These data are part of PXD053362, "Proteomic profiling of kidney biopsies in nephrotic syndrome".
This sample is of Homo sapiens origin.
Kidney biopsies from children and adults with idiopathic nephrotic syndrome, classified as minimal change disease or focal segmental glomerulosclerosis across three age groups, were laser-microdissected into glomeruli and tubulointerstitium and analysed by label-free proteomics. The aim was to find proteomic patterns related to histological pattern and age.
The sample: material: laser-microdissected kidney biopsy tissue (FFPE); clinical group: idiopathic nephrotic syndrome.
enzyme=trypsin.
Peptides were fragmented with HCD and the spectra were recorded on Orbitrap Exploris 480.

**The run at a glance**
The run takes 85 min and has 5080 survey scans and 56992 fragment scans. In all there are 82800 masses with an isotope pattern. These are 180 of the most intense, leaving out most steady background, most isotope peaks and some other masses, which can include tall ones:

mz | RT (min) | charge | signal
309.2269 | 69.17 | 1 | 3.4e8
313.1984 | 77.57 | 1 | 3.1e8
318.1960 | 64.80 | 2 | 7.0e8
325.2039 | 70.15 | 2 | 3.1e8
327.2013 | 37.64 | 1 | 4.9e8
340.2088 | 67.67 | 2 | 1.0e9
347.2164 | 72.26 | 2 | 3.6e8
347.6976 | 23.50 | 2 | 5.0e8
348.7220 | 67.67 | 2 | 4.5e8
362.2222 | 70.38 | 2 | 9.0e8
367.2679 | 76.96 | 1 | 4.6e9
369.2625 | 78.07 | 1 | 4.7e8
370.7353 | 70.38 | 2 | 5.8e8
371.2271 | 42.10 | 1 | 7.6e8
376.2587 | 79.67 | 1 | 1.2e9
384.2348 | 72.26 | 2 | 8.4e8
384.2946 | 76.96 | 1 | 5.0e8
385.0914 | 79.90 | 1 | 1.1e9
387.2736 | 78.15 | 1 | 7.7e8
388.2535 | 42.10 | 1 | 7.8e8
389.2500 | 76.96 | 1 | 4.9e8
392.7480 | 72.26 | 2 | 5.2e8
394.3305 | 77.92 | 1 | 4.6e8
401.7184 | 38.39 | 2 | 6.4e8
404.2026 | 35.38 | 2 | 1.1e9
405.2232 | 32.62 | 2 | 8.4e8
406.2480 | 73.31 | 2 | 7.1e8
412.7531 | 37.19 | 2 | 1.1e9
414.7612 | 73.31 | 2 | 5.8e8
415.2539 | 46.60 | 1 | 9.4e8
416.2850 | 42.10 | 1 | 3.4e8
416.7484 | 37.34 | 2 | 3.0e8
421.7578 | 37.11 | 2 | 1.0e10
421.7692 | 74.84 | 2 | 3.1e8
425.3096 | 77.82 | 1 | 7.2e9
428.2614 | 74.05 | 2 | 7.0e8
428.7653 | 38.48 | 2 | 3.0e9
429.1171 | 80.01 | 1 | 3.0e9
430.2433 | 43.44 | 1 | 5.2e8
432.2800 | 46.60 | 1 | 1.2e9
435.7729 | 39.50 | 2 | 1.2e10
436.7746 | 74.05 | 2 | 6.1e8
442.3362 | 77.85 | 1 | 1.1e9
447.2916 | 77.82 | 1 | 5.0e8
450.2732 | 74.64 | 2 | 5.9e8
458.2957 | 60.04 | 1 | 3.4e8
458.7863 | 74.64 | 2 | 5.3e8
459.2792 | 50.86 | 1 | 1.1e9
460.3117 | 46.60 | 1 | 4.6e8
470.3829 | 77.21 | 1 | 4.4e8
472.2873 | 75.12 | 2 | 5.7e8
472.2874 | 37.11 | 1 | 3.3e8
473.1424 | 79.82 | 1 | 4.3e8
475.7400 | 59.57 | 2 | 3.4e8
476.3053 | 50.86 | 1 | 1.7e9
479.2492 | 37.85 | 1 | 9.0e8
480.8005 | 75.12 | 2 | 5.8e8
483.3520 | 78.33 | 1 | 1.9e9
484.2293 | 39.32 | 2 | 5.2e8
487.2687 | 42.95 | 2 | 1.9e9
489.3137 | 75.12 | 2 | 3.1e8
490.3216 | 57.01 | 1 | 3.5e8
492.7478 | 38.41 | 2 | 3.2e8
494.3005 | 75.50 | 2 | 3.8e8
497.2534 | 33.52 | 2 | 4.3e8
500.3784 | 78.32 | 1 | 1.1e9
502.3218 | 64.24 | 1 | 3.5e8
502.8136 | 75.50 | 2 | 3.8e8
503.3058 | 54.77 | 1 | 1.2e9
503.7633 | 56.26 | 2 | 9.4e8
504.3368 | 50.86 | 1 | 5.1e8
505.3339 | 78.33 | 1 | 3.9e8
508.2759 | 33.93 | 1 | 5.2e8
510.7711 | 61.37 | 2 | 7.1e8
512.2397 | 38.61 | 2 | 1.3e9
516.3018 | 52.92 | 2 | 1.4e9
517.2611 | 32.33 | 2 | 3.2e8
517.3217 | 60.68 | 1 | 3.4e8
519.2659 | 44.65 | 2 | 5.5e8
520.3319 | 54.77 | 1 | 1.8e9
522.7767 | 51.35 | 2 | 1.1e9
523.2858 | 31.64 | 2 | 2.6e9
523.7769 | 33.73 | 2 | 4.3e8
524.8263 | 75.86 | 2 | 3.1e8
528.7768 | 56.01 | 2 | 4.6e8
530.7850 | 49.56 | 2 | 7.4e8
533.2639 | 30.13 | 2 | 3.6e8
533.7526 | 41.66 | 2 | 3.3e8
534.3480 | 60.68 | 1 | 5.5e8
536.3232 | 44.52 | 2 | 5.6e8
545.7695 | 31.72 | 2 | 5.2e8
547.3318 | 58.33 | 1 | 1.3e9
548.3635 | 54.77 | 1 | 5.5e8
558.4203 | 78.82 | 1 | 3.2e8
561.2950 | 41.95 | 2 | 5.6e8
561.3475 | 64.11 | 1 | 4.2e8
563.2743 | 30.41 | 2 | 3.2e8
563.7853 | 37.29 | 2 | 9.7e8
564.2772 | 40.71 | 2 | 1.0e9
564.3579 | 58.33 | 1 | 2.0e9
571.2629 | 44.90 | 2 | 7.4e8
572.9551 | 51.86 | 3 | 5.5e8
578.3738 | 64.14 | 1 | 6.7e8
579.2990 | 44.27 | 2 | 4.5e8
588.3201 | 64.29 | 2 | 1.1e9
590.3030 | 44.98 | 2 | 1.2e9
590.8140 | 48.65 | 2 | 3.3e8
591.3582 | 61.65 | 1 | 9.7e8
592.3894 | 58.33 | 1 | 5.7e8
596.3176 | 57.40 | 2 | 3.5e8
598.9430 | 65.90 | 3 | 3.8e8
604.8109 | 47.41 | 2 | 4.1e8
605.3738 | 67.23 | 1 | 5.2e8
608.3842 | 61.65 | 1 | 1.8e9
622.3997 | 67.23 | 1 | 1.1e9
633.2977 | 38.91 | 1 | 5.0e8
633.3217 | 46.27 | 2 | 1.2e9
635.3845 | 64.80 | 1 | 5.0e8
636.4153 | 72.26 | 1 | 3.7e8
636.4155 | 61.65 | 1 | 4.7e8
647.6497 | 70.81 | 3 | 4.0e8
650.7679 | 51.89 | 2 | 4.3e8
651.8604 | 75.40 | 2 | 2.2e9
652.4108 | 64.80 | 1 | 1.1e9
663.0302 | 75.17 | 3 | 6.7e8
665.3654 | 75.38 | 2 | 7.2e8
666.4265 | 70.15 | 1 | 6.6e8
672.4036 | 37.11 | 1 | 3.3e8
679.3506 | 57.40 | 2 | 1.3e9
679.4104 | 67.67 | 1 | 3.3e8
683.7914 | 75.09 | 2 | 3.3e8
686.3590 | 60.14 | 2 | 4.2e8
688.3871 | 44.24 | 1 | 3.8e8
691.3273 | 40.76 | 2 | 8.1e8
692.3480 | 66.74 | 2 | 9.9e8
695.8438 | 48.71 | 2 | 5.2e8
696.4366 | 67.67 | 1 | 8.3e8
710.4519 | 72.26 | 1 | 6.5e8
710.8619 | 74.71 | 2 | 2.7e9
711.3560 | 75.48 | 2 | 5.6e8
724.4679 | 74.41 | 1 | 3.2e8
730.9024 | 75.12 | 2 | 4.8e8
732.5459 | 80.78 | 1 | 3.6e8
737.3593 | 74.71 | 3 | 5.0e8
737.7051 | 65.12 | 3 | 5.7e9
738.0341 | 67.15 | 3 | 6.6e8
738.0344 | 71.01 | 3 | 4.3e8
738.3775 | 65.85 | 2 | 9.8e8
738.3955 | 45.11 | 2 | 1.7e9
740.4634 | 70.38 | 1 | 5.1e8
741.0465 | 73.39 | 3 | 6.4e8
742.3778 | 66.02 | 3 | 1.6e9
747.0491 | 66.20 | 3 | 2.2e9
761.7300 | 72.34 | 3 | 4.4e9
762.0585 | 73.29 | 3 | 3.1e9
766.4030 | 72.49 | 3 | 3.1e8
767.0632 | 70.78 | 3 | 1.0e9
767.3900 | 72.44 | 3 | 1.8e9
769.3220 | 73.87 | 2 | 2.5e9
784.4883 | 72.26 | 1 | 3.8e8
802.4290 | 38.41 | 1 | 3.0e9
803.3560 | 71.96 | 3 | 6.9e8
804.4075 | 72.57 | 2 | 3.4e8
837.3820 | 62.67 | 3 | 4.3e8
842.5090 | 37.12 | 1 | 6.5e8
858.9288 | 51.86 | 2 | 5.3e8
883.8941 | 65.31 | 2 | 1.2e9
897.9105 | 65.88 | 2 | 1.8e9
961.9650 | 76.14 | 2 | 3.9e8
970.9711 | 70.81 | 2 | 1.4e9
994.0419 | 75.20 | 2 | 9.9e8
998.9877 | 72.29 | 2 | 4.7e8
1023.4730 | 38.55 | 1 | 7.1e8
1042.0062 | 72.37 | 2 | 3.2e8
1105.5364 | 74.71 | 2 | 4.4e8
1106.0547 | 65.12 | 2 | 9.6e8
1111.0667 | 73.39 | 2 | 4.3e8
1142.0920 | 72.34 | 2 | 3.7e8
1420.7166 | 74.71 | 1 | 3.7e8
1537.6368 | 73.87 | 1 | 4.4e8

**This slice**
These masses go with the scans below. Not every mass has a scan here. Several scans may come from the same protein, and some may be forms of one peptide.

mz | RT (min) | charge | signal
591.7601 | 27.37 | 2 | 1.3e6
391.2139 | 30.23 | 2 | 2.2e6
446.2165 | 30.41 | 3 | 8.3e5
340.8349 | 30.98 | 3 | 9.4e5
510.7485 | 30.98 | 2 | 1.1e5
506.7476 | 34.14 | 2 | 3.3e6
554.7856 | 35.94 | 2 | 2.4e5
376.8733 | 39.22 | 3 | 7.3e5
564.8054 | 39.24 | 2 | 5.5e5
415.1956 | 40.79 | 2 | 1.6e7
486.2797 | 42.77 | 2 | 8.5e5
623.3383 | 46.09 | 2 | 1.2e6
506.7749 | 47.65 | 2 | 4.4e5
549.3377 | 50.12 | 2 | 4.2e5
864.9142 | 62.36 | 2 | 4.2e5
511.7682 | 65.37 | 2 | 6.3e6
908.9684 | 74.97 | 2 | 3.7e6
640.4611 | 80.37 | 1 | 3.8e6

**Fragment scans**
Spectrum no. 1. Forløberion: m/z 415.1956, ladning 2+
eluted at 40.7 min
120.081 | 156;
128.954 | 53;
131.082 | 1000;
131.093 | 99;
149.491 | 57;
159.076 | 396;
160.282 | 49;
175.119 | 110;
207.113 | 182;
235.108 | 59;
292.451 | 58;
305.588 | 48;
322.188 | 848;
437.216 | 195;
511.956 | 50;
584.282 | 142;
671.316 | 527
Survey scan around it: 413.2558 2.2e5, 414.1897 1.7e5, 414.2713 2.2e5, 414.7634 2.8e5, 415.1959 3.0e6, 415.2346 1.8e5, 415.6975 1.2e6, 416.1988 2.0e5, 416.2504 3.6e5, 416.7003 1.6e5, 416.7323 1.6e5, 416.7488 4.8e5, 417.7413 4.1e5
Shortlist:
* SASFDFR: 0.99
Protein: Aminoacylase-1 (ACY1, Q03154)
Fragment annotation: a2+ = 131.082, y2+ = 322.188, y5+ = 671.316, b2+ = 159.076, y3+ = 437.216, internal-SF-CO = 207.113, Imm-F = 120.081, y4+ = 584.282, y1+ = 175.119, internal-SF = 235.108

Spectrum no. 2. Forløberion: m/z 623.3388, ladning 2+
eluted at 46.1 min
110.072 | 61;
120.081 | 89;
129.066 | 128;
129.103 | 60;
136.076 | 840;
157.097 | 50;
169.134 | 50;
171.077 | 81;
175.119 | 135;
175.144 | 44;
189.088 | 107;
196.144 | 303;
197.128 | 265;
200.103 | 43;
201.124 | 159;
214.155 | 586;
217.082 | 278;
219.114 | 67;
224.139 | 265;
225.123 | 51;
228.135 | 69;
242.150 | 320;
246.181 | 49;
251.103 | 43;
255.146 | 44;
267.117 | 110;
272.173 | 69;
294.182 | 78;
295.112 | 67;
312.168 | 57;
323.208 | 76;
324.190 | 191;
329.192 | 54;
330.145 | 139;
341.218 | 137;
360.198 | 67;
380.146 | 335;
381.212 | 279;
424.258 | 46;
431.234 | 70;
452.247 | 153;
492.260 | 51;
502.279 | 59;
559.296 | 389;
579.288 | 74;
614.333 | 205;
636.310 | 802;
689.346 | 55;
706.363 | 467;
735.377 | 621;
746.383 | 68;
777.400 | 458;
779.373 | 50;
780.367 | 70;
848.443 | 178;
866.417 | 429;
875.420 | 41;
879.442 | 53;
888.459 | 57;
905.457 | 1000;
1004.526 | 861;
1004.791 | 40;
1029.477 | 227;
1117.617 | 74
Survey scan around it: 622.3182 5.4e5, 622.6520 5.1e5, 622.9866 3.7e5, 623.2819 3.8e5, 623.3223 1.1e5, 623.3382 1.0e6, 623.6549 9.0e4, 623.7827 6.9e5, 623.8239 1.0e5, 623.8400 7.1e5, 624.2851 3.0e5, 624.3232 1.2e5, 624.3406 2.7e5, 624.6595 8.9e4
Shortlist:
* QLVGAAFGAAGQR: 0.99
Protein: Methylmalonate-semialdehyde/malonate-semialdehyde dehydrogenase [acylating], mitochondrial (ALDH6A1, Q02252)
Fragment annotation: y10+ = 905.457, y11+ = 1004.526, a2+ = 214.155, y7+ = 706.363, y8+ = 777.400, y6+ = 559.296, b2+ = 242.150, b4-NH3+ = 381.212, b2-H2O+ = 224.139, precursor-H2O++ = 614.333, b3-NH3+ = 324.190, y9+ = 848.443, b5-NH3+ = 452.247, b3+ = 341.218, y1+ = 175.119, internal-GA = 129.066, Imm-F = 120.081, b3-H2O+ = 323.208, y12+ = 1117.617, y4+ = 431.234, internal-VGA = 228.135, internal-AF = 219.114, y3+ = 360.198, internal-VG-CO = 129.103, b2-NH3+ = 225.123, internal-VG = 157.097, internal-GAA = 200.103

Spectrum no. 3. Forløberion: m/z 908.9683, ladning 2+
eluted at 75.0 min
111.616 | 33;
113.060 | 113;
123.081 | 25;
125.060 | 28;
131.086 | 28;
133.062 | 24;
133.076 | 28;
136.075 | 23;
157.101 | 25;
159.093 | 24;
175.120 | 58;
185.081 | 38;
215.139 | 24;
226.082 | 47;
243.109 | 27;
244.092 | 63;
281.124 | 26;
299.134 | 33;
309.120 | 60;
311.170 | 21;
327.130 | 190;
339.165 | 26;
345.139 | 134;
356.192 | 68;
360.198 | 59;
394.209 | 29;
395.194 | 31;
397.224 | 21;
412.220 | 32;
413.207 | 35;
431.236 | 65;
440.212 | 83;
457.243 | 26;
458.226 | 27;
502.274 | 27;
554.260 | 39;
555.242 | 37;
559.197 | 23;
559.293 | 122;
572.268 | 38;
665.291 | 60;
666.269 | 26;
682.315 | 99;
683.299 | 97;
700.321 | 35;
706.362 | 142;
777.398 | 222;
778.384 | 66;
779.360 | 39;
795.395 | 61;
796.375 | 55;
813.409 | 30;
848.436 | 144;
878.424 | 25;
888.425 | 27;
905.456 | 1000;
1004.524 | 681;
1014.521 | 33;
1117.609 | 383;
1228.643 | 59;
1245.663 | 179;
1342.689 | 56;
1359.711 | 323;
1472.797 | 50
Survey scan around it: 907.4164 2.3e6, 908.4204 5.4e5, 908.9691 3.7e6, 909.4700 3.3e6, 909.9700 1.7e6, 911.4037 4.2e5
Relative to scan 2, the neutral mass is about 571.26 Da heavier. Shared peaks include that scan's y4+, y6+, y7+, y8+, y9+, y10+, y11+ and y12+. Moved by the same mass: scan 2's b2+ to 813.409 (b7+ here).
Shortlist:
* ENTLNQLVGAAFGAAGQR: 0.99
Protein: Methylmalonate-semialdehyde/malonate-semialdehyde dehydrogenase [acylating], mitochondrial (ALDH6A1, Q02252)
Fragment annotation: y10+ = 905.456, y11+ = 1004.524, y12+ = 1117.609, y14+ = 1359.711, y8+ = 777.398, b3-H2O+ = 327.130, y13+ = 1245.663, y9+ = 848.436, y7+ = 706.362, b3+ = 345.139, y6+ = 559.293, b6-H2O+ = 682.315, b6-NH3+ = 683.299, b4-H2O+ = 440.212, internal-LNQ = 356.192, y4+ = 431.236, b2+ = 244.092, b7-H2O+ = 795.395, y3+ = 360.198, y13-NH3+ = 1228.643, y1+ = 175.120, y14-NH3+ = 1342.689, b7-NH3+ = 796.375, y15+ = 1472.797, b2-H2O+ = 226.082, b5-H2O+ = 554.260, b5+ = 572.268, b5-NH3+ = 555.242, b6+ = 700.321, b7+ = 813.409, internal-NQ = 243.109, y5+ = 502.274, b4+ = 458.226, y10-NH3+ = 888.425, internal-TLNQ = 457.243, internal-TL = 215.139

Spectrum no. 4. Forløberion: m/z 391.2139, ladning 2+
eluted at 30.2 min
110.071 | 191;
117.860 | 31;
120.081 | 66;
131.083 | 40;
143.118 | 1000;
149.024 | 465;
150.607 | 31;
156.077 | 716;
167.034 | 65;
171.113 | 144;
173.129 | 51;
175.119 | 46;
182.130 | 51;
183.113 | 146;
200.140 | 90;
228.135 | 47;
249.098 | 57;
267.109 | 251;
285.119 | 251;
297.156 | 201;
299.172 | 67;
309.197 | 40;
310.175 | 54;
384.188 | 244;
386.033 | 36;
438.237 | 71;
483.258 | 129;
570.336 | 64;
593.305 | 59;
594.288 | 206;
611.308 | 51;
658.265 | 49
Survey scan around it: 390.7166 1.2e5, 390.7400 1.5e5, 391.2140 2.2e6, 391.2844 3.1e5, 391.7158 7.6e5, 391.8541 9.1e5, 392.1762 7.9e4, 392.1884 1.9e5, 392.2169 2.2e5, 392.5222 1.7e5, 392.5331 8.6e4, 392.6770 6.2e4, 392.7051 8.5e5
Shortlist:
* GLQVVEH: 0.99
Protein: Methylmalonate-semialdehyde/malonate-semialdehyde dehydrogenase [acylating], mitochondrial (ALDH6A1, Q02252)
Fragment annotation: a2+ = 143.118, y1+ = 156.077, y2-H2O+ = 267.109, y2+ = 285.119, y3+ = 384.188, y5-NH3+ = 594.288, y5-H2O++ = 297.156, Imm-H = 110.071, b2+ = 171.113, y4+ = 483.258, internal-QV-CO = 200.140, b3+ = 299.172, y5-H2O+ = 593.305, y5+ = 611.308, internal-QV = 228.135

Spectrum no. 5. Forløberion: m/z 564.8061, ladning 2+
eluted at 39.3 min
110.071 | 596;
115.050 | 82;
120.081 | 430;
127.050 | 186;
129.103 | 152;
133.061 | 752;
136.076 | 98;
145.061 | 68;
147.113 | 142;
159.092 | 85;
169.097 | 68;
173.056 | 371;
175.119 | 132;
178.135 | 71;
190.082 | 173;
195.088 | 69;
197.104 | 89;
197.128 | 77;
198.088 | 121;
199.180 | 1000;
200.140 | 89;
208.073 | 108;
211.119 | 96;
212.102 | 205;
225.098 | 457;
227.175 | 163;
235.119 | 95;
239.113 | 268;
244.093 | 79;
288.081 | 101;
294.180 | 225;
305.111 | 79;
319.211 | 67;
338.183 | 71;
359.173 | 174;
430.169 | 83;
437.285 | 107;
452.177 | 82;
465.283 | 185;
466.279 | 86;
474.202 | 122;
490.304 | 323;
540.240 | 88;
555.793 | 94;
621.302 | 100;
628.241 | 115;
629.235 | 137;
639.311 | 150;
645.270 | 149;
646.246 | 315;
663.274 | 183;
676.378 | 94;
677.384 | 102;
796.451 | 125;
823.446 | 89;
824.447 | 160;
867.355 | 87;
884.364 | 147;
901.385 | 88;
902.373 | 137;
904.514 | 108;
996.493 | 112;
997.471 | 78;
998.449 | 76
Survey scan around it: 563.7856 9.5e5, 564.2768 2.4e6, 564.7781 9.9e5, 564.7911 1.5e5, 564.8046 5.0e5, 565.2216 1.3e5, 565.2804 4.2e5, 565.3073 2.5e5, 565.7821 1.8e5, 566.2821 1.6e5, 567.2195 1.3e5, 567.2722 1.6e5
Shortlist:
* SHTDVVPVFK: 0.98
Protein: Aminoacylase-1 (ACY1, Q03154)
Fragment annotation: Imm-H = 110.071, b2+ = 225.098, Imm-F = 120.081, y4+ = 490.304, y2+ = 294.180, y1-H2O+ = 129.103, b6+ = 639.311, y1+ = 147.113, y8+ = 904.514, b6-H2O+ = 621.302, precursor-H2O++ = 555.793, a2+ = 197.104, b5+ = 540.240

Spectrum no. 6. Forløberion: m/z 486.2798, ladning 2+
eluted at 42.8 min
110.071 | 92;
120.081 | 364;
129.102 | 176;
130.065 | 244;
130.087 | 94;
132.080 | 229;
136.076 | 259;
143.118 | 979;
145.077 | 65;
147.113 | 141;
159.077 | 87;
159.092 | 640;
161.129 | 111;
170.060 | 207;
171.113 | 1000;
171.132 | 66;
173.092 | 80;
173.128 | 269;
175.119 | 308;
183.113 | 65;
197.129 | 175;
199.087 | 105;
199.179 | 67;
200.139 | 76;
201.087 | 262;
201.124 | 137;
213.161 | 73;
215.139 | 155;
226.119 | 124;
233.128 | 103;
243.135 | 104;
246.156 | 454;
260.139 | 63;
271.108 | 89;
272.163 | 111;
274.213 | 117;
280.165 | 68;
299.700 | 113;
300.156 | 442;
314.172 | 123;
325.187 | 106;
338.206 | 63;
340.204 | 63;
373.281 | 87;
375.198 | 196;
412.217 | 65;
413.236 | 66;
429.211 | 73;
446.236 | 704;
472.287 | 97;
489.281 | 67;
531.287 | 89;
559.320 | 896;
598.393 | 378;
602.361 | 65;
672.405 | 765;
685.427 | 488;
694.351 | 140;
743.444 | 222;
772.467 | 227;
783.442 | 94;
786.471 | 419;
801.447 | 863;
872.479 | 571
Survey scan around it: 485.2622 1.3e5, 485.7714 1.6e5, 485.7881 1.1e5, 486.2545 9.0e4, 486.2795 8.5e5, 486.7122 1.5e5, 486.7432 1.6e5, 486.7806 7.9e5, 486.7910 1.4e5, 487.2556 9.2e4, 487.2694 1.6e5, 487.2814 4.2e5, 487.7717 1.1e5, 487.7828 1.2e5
Shortlist:
* VAELLAEAR: 0.99
Protein: Galactokinase (GALK1, P51570)
Fragment annotation: b2+ = 171.113, a2+ = 143.118, y5+ = 559.320, y7+ = 801.447, y6+ = 672.405, y4+ = 446.236, y8+ = 872.479, y2+ = 246.156, b3+ = 300.156, y1+ = 175.119, internal-AE = 201.087, y3+ = 375.198, internal-EL-CO = 215.139, internal-AEL = 314.172, a3+ = 272.163, internal-EL = 243.135, y7-H2O+ = 783.442, internal-AE-CO = 173.092, y4-NH3+ = 429.211, y5++ = 280.165, b4+ = 413.236

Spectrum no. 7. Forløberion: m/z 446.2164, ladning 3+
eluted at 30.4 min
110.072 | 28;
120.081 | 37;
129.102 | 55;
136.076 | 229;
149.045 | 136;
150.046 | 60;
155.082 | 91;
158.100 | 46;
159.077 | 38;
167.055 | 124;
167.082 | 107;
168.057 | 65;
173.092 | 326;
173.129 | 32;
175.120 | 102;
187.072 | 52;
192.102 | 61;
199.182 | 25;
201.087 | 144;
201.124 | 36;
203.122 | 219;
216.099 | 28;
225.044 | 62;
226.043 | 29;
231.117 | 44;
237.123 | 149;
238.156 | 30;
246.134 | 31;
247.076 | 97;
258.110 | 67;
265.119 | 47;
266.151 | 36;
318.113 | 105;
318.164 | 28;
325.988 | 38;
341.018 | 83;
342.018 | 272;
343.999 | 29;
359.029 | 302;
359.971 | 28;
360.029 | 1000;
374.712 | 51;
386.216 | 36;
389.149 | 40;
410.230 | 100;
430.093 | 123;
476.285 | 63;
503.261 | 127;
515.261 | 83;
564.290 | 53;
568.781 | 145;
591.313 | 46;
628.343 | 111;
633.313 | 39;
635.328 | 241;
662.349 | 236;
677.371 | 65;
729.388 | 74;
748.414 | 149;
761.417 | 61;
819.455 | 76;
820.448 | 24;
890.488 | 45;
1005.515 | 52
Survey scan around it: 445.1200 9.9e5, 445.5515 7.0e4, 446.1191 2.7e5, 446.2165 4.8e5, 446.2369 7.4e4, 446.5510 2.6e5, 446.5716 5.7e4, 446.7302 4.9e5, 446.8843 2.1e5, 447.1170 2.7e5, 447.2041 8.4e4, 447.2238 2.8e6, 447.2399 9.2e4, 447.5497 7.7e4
Shortlist:
* AEMDAAIASC(+57.02)K(+14.02)R: 0.90
Protein: Methylmalonate-semialdehyde/malonate-semialdehyde dehydrogenase [acylating], mitochondrial (ALDH6A1, Q02252)
Fragment annotation: a2+ = 173.092, y5+ = 635.328, y6+ = 748.414, y10++ = 568.781, b2+ = 201.087, y9++ = 503.261, internal-MDA = 318.113, y1+ = 175.120, y7++ = 410.230, y7+ = 819.455, internal-DAA = 258.110, y4+ = 564.290, y9+ = 1005.515, y6++ = 374.712, y8+ = 890.488, internal-MDAA = 389.149, y11++ = 633.313, y5++ = 318.164

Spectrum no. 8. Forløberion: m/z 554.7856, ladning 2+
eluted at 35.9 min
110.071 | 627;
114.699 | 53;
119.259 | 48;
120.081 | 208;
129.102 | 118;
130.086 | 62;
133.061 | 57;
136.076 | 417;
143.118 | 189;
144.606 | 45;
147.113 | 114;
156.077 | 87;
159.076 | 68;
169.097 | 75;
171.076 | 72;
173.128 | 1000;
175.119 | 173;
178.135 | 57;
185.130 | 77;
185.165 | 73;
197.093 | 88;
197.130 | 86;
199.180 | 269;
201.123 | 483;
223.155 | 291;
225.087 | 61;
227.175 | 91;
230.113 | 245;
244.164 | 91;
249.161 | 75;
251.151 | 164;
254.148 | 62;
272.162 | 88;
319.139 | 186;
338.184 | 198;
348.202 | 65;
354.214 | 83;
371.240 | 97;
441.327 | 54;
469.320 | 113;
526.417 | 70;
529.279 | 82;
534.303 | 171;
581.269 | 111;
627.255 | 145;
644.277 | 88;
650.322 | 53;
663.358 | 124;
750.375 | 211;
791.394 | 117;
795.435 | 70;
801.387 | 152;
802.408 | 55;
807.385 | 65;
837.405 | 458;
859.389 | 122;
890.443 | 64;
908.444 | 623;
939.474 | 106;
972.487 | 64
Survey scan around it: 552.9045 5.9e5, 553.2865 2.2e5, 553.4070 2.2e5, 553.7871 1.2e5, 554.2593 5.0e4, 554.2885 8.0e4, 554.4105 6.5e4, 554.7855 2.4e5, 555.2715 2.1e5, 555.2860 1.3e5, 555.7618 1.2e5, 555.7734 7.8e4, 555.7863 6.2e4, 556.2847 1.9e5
Shortlist:
* SLASSEYPVR: 0.99
Protein: Galactokinase (GALK1, P51570)
Fragment annotation: a2+ = 173.128, y8+ = 908.444, b2+ = 201.123, y7+ = 837.405, Imm-Y = 136.076, y6+ = 750.375, y1+ = 175.119, y4+ = 534.303, y3+ = 371.240, a3+ = 244.164, b3+ = 272.162, y3-NH3+ = 354.214, internal-LA = 185.130, internal-AS = 159.076, y8-H2O+ = 890.443, b3-H2O+ = 254.148

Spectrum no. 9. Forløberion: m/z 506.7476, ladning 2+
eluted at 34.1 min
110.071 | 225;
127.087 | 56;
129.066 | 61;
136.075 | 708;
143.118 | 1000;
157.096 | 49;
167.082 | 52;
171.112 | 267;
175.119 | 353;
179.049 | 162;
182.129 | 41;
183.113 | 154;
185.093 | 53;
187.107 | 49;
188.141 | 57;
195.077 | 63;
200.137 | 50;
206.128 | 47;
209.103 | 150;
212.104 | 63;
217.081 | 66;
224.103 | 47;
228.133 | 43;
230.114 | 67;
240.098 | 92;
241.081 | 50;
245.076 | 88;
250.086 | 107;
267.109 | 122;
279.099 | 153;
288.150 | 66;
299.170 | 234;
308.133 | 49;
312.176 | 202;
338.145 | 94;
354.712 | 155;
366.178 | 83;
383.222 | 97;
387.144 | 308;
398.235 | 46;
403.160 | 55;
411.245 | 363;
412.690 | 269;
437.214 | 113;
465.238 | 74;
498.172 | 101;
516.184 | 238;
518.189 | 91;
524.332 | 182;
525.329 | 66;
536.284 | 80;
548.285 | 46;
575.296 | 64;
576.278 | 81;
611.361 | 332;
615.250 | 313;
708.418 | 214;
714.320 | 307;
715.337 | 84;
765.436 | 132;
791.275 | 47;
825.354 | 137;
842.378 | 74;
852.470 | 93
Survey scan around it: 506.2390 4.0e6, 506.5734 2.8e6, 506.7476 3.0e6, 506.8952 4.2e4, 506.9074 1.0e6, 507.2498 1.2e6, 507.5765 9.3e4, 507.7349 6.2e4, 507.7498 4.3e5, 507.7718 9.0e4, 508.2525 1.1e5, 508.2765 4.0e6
Against scan 4, the neutral mass is about 231.07 Da heavier. Recurring here: scan 4's b2+ and b3+. Moved by the same mass: that scan's y1+ to 387.144 (y3+ here), y2+ to 516.184 (y4+ here), y3+ to 615.250 (y5+ here), y4+ to 714.320 (y6+ here), y5+ to 842.378 (y7+ here).
Shortlist:
* GLQVVEHAC(+57.02): 0.99
Protein: Methylmalonate-semialdehyde/malonate-semialdehyde dehydrogenase [acylating], mitochondrial (ALDH6A1, Q02252)
Fragment annotation: a2+ = 143.118, y5+ = 615.250, y3+ = 387.144, y6+ = 714.320, y7-H2O++ = 412.690, b2+ = 171.112, y4+ = 516.184, b3+ = 299.170, Imm-H = 110.071, y1+ = 179.049, internal-HA = 209.103, y7-NH3+ = 825.354, internal-EH = 267.109, internal-VEHA = 437.214, y2+ = 250.086, y4-H2O+ = 498.172, internal-EHA = 338.145, internal-VEH = 366.178, y7+ = 842.378, internal-QV-CO = 200.137, y5++ = 308.133, b4+ = 398.235, internal-QV = 228.133

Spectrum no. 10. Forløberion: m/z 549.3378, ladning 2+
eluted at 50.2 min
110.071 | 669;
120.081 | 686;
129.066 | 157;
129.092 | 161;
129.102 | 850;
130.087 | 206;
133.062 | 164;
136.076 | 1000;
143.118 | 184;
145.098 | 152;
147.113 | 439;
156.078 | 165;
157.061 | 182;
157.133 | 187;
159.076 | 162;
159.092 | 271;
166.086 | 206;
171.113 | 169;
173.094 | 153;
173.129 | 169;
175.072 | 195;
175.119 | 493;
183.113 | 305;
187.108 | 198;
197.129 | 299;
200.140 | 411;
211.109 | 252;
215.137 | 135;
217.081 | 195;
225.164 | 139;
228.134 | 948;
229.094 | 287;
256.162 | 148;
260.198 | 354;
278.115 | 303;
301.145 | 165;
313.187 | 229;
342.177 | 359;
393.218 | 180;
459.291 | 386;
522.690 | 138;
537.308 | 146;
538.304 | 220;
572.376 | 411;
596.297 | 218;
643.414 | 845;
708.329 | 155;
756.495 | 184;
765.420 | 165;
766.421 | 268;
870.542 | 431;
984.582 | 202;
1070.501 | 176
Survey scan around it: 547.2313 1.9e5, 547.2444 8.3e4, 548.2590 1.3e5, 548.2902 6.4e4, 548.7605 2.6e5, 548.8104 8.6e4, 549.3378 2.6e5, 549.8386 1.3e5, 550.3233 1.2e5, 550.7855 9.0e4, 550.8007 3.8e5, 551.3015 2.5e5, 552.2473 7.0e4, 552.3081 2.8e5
Shortlist:
* INNIALAQIK: 0.99
Protein: Leucine-rich PPR motif-containing protein, mitochondrial (LRPPRC, P42704)
Fragment annotation: b2+ = 228.134, y1-H2O+ = 129.102, y6+ = 643.414, y1+ = 147.113, y8+ = 870.542, a2+ = 200.140, y5+ = 572.376, y4+ = 459.291, b3+ = 342.177, y2+ = 260.198, b2-NH3+ = 211.109, internal-LAQ = 313.187, y1-NH3+ = 130.087, y9+ = 984.582, y7+ = 756.495

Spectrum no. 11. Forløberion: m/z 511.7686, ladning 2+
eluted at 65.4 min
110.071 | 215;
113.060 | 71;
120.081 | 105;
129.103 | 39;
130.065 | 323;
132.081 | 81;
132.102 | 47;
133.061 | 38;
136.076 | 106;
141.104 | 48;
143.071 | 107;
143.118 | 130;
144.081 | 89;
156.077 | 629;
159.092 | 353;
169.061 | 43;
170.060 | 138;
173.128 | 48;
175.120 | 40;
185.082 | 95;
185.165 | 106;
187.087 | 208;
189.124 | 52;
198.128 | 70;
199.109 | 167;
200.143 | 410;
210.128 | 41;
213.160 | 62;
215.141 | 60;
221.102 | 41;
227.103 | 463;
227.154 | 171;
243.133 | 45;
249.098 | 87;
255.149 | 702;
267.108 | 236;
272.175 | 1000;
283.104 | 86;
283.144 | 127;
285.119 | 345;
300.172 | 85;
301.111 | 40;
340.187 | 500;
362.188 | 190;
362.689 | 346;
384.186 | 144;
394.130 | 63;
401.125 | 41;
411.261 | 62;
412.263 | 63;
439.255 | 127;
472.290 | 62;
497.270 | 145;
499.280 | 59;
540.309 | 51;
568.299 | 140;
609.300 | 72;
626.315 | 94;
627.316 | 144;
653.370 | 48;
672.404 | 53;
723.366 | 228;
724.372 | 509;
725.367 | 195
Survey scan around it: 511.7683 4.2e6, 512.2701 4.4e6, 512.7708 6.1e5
Shortlist:
* WLPELVEH: 0.99
Protein: Methylmalonate-semialdehyde/malonate-semialdehyde dehydrogenase [acylating], mitochondrial (ALDH6A1, Q02252)
Fragment annotation: a2+ = 272.175, y1+ = 156.077, internal-LPE = 340.187, Imm-W = 159.092, y2+ = 285.119, y2-H2O+ = 267.108, y6+ = 723.366, Imm-H = 110.071, y6++ = 362.188, y4+ = 497.270, y3+ = 384.186, internal-PELVE = 568.299, internal-PELV = 439.255, y5+ = 626.315, b2+ = 300.172

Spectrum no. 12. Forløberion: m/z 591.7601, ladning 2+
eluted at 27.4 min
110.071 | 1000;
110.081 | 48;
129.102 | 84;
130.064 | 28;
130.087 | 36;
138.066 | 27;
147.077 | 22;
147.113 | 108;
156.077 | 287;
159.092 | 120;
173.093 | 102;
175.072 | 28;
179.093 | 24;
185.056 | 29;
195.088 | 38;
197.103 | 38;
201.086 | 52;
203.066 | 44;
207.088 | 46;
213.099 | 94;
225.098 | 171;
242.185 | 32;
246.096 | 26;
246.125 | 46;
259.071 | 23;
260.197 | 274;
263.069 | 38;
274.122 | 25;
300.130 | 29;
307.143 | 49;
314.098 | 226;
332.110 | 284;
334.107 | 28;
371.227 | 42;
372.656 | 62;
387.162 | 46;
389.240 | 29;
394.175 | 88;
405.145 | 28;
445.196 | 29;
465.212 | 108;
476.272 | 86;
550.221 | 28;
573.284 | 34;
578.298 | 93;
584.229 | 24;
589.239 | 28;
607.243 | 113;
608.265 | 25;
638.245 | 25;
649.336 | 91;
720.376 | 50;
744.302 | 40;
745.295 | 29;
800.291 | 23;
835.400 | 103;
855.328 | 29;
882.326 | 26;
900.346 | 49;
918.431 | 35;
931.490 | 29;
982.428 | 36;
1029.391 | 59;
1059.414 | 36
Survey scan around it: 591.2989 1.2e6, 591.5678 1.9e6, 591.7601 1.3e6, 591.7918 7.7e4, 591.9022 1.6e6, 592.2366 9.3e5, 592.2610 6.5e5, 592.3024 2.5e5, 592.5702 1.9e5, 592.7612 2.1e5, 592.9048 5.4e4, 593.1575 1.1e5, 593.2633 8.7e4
Shortlist:
* AEM(+15.99)DAAIASC(+57.02)K: 0.99
Protein: Methylmalonate-semialdehyde/malonate-semialdehyde dehydrogenase [acylating], mitochondrial (ALDH6A1, Q02252)
Fragment annotation: y4+ = 465.212, y1+ = 147.113, y8+ = 835.400, a2+ = 173.093, y5+ = 578.298, y6+ = 649.336, y3+ = 394.175, y1-H2O+ = 129.102, b2+ = 201.086, y7+ = 720.376, y2+ = 307.143, y9+ = 982.428, y1-NH3+ = 130.087, y9-CH4SO+ = 918.431

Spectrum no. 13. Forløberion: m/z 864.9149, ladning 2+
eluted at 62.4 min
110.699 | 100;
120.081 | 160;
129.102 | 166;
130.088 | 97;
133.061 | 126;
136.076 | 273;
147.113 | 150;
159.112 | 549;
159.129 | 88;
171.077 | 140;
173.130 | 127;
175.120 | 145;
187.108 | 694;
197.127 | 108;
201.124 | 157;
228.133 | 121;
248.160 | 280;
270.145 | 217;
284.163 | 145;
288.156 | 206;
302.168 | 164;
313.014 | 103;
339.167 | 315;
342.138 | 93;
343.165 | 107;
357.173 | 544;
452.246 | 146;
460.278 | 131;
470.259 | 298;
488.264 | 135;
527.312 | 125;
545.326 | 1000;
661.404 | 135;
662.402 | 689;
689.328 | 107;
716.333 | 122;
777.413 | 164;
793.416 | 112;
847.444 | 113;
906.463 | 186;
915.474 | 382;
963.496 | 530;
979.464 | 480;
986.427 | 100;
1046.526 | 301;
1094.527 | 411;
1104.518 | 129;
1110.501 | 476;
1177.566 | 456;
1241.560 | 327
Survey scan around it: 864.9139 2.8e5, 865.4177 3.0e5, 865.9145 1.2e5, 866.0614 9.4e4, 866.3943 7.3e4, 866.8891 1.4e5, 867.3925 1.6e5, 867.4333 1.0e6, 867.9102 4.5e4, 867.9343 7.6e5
Shortlist:
* SVTSLM(+15.99)MGETMPSITK: 0.65
* SVTSLMM(+15.99)GETMPSITK: 0.25
Protein: Methylmalonate-semialdehyde/malonate-semialdehyde dehydrogenase [acylating], mitochondrial (ALDH6A1, Q02252)
Fragment annotation for the leading candidate: y5+ = 545.326, b2+ = 187.108, a2+ = 159.112, b4-H2O+ = 357.173, y9+ = 963.496, y11-CH4SO+ = 1177.566, y10+ = 1094.527, y11+ = 1241.560, b5-H2O+ = 470.259, y2+ = 248.160, b3-H2O+ = 270.145, b3+ = 288.156, y8+ = 906.463, y1-H2O+ = 129.102, y7+ = 777.413, internal-VT = 201.124, y1+ = 147.113, b5+ = 488.264, a5+ = 460.278, internal-VT-CO = 173.130, y5-H2O+ = 527.312, y1-NH3+ = 130.088

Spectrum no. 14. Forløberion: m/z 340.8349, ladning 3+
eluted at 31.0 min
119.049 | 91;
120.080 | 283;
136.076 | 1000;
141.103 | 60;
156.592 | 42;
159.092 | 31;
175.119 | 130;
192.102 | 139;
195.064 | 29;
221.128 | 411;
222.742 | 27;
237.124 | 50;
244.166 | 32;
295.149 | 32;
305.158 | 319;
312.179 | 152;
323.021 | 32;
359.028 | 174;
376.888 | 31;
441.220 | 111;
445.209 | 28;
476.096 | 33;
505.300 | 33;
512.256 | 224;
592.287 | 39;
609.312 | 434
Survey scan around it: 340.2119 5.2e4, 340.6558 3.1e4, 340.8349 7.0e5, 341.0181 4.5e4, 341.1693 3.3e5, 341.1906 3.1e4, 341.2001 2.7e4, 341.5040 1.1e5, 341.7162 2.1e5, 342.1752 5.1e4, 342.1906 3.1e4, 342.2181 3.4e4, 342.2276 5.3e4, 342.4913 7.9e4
Shortlist:
* YTFPAEHR: 0.99
Protein: Guanine deaminase (GDA, Q9Y2T3)
Fragment annotation: Imm-Y = 136.076, y5+ = 609.312, y5++ = 305.158, Imm-F = 120.080, y4+ = 512.256, y2+ = 312.179, y1+ = 175.119, y3+ = 441.220, a2+ = 237.124, y2++ = 156.592, y5-NH3+ = 592.287, y2-NH3+ = 295.149, internal-FPAE = 445.209

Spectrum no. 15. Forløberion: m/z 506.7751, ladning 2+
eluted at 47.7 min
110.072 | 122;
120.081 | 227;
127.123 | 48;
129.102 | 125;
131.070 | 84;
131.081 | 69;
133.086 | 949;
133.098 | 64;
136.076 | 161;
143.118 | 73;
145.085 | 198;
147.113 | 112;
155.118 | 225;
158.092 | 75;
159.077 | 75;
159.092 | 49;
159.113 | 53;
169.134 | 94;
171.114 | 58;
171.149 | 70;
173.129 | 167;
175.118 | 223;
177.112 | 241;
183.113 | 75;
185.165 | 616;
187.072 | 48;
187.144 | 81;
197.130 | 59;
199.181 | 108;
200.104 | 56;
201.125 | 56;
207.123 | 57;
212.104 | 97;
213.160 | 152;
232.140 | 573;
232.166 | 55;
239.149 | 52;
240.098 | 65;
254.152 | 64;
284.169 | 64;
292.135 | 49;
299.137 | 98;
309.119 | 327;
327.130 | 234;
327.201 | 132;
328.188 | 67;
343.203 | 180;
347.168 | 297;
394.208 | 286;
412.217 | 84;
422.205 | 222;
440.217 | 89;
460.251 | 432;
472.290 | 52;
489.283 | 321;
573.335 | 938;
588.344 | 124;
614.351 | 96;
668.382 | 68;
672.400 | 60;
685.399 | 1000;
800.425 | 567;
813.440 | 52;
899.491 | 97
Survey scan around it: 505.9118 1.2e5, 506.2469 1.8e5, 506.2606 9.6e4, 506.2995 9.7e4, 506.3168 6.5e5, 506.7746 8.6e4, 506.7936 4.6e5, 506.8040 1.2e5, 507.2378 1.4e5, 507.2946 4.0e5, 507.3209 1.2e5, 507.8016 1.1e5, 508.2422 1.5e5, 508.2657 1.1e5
Shortlist:
* EGAS(-18.01)ILLDGR: 0.75
* E(-18.01)GASILLDGR: 0.10
Protein: Methylmalonate-semialdehyde/malonate-semialdehyde dehydrogenase [acylating], mitochondrial (ALDH6A1, Q02252)
Fragment annotation for the leading candidate: y5+ = 573.335, y2+ = 232.140, y4+ = 460.251, b4-H2O+ = 309.119, y3+ = 347.168, b4+ = 327.130, y1+ = 175.118, b5-H2O+ = 422.205, a4+ = 299.137, b5+ = 440.217, a5+ = 412.217, y1-NH3+ = 158.092, a2+ = 159.077, b3-H2O+ = 240.098, internal-AS(-18.01)I = 254.152, b2+ = 187.072

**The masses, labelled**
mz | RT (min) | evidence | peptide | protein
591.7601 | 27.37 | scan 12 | AEM(+15.99)DAAIASC(+57.02)K | ALDH6A1
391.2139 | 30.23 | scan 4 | GLQVVEH | ALDH6A1
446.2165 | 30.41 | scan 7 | AEMDAAIASC(+57.02)K(+14.02)R | ALDH6A1
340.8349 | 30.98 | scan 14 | YTFPAEHR | GDA
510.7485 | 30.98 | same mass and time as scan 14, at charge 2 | YTFPAEHR | GDA
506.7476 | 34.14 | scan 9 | GLQVVEHAC(+57.02) | ALDH6A1
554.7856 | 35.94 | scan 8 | SLASSEYPVR | GALK1
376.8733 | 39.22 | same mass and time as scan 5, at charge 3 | SHTDVVPVFK | ACY1
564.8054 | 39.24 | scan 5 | SHTDVVPVFK | ACY1
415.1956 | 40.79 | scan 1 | SASFDFR | ACY1
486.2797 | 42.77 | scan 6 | VAELLAEAR | GALK1
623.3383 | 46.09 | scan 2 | QLVGAAFGAAGQR | ALDH6A1
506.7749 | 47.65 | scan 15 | EGAS(-18.01)ILLDGR (site uncertain) | ALDH6A1
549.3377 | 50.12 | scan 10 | INNIALAQIK | LRPPRC
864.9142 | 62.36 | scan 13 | SVTSLM(+15.99)MGETMPSITK (site uncertain) | ALDH6A1
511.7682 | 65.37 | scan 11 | WLPELVEH | ALDH6A1
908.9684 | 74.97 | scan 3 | ENTLNQLVGAAFGAAGQR | ALDH6A1
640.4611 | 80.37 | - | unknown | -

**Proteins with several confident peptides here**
- Scans 1 and 5: 2 peptides of Aminoacylase-1 (ACY1, Q03154). These scans cover residues 79-88 and 270-276 of its 408 residues.
- Scans 2, 3, 4, 7, 9, 11, 12, 13 and 15: 9 peptides of Methylmalonate-semialdehyde/malonate-semialdehyde dehydrogenase [acylating], mitochondrial (ALDH6A1, Q02252). These scans cover residues 77-88, 141-165, 299-316, 332-339 and 377-386 of its 535 residues.
- Scans 6 and 8: 2 peptides of Galactokinase (GALK1, P51570). These scans cover residues 9-17 and 230-239 of its 392 residues.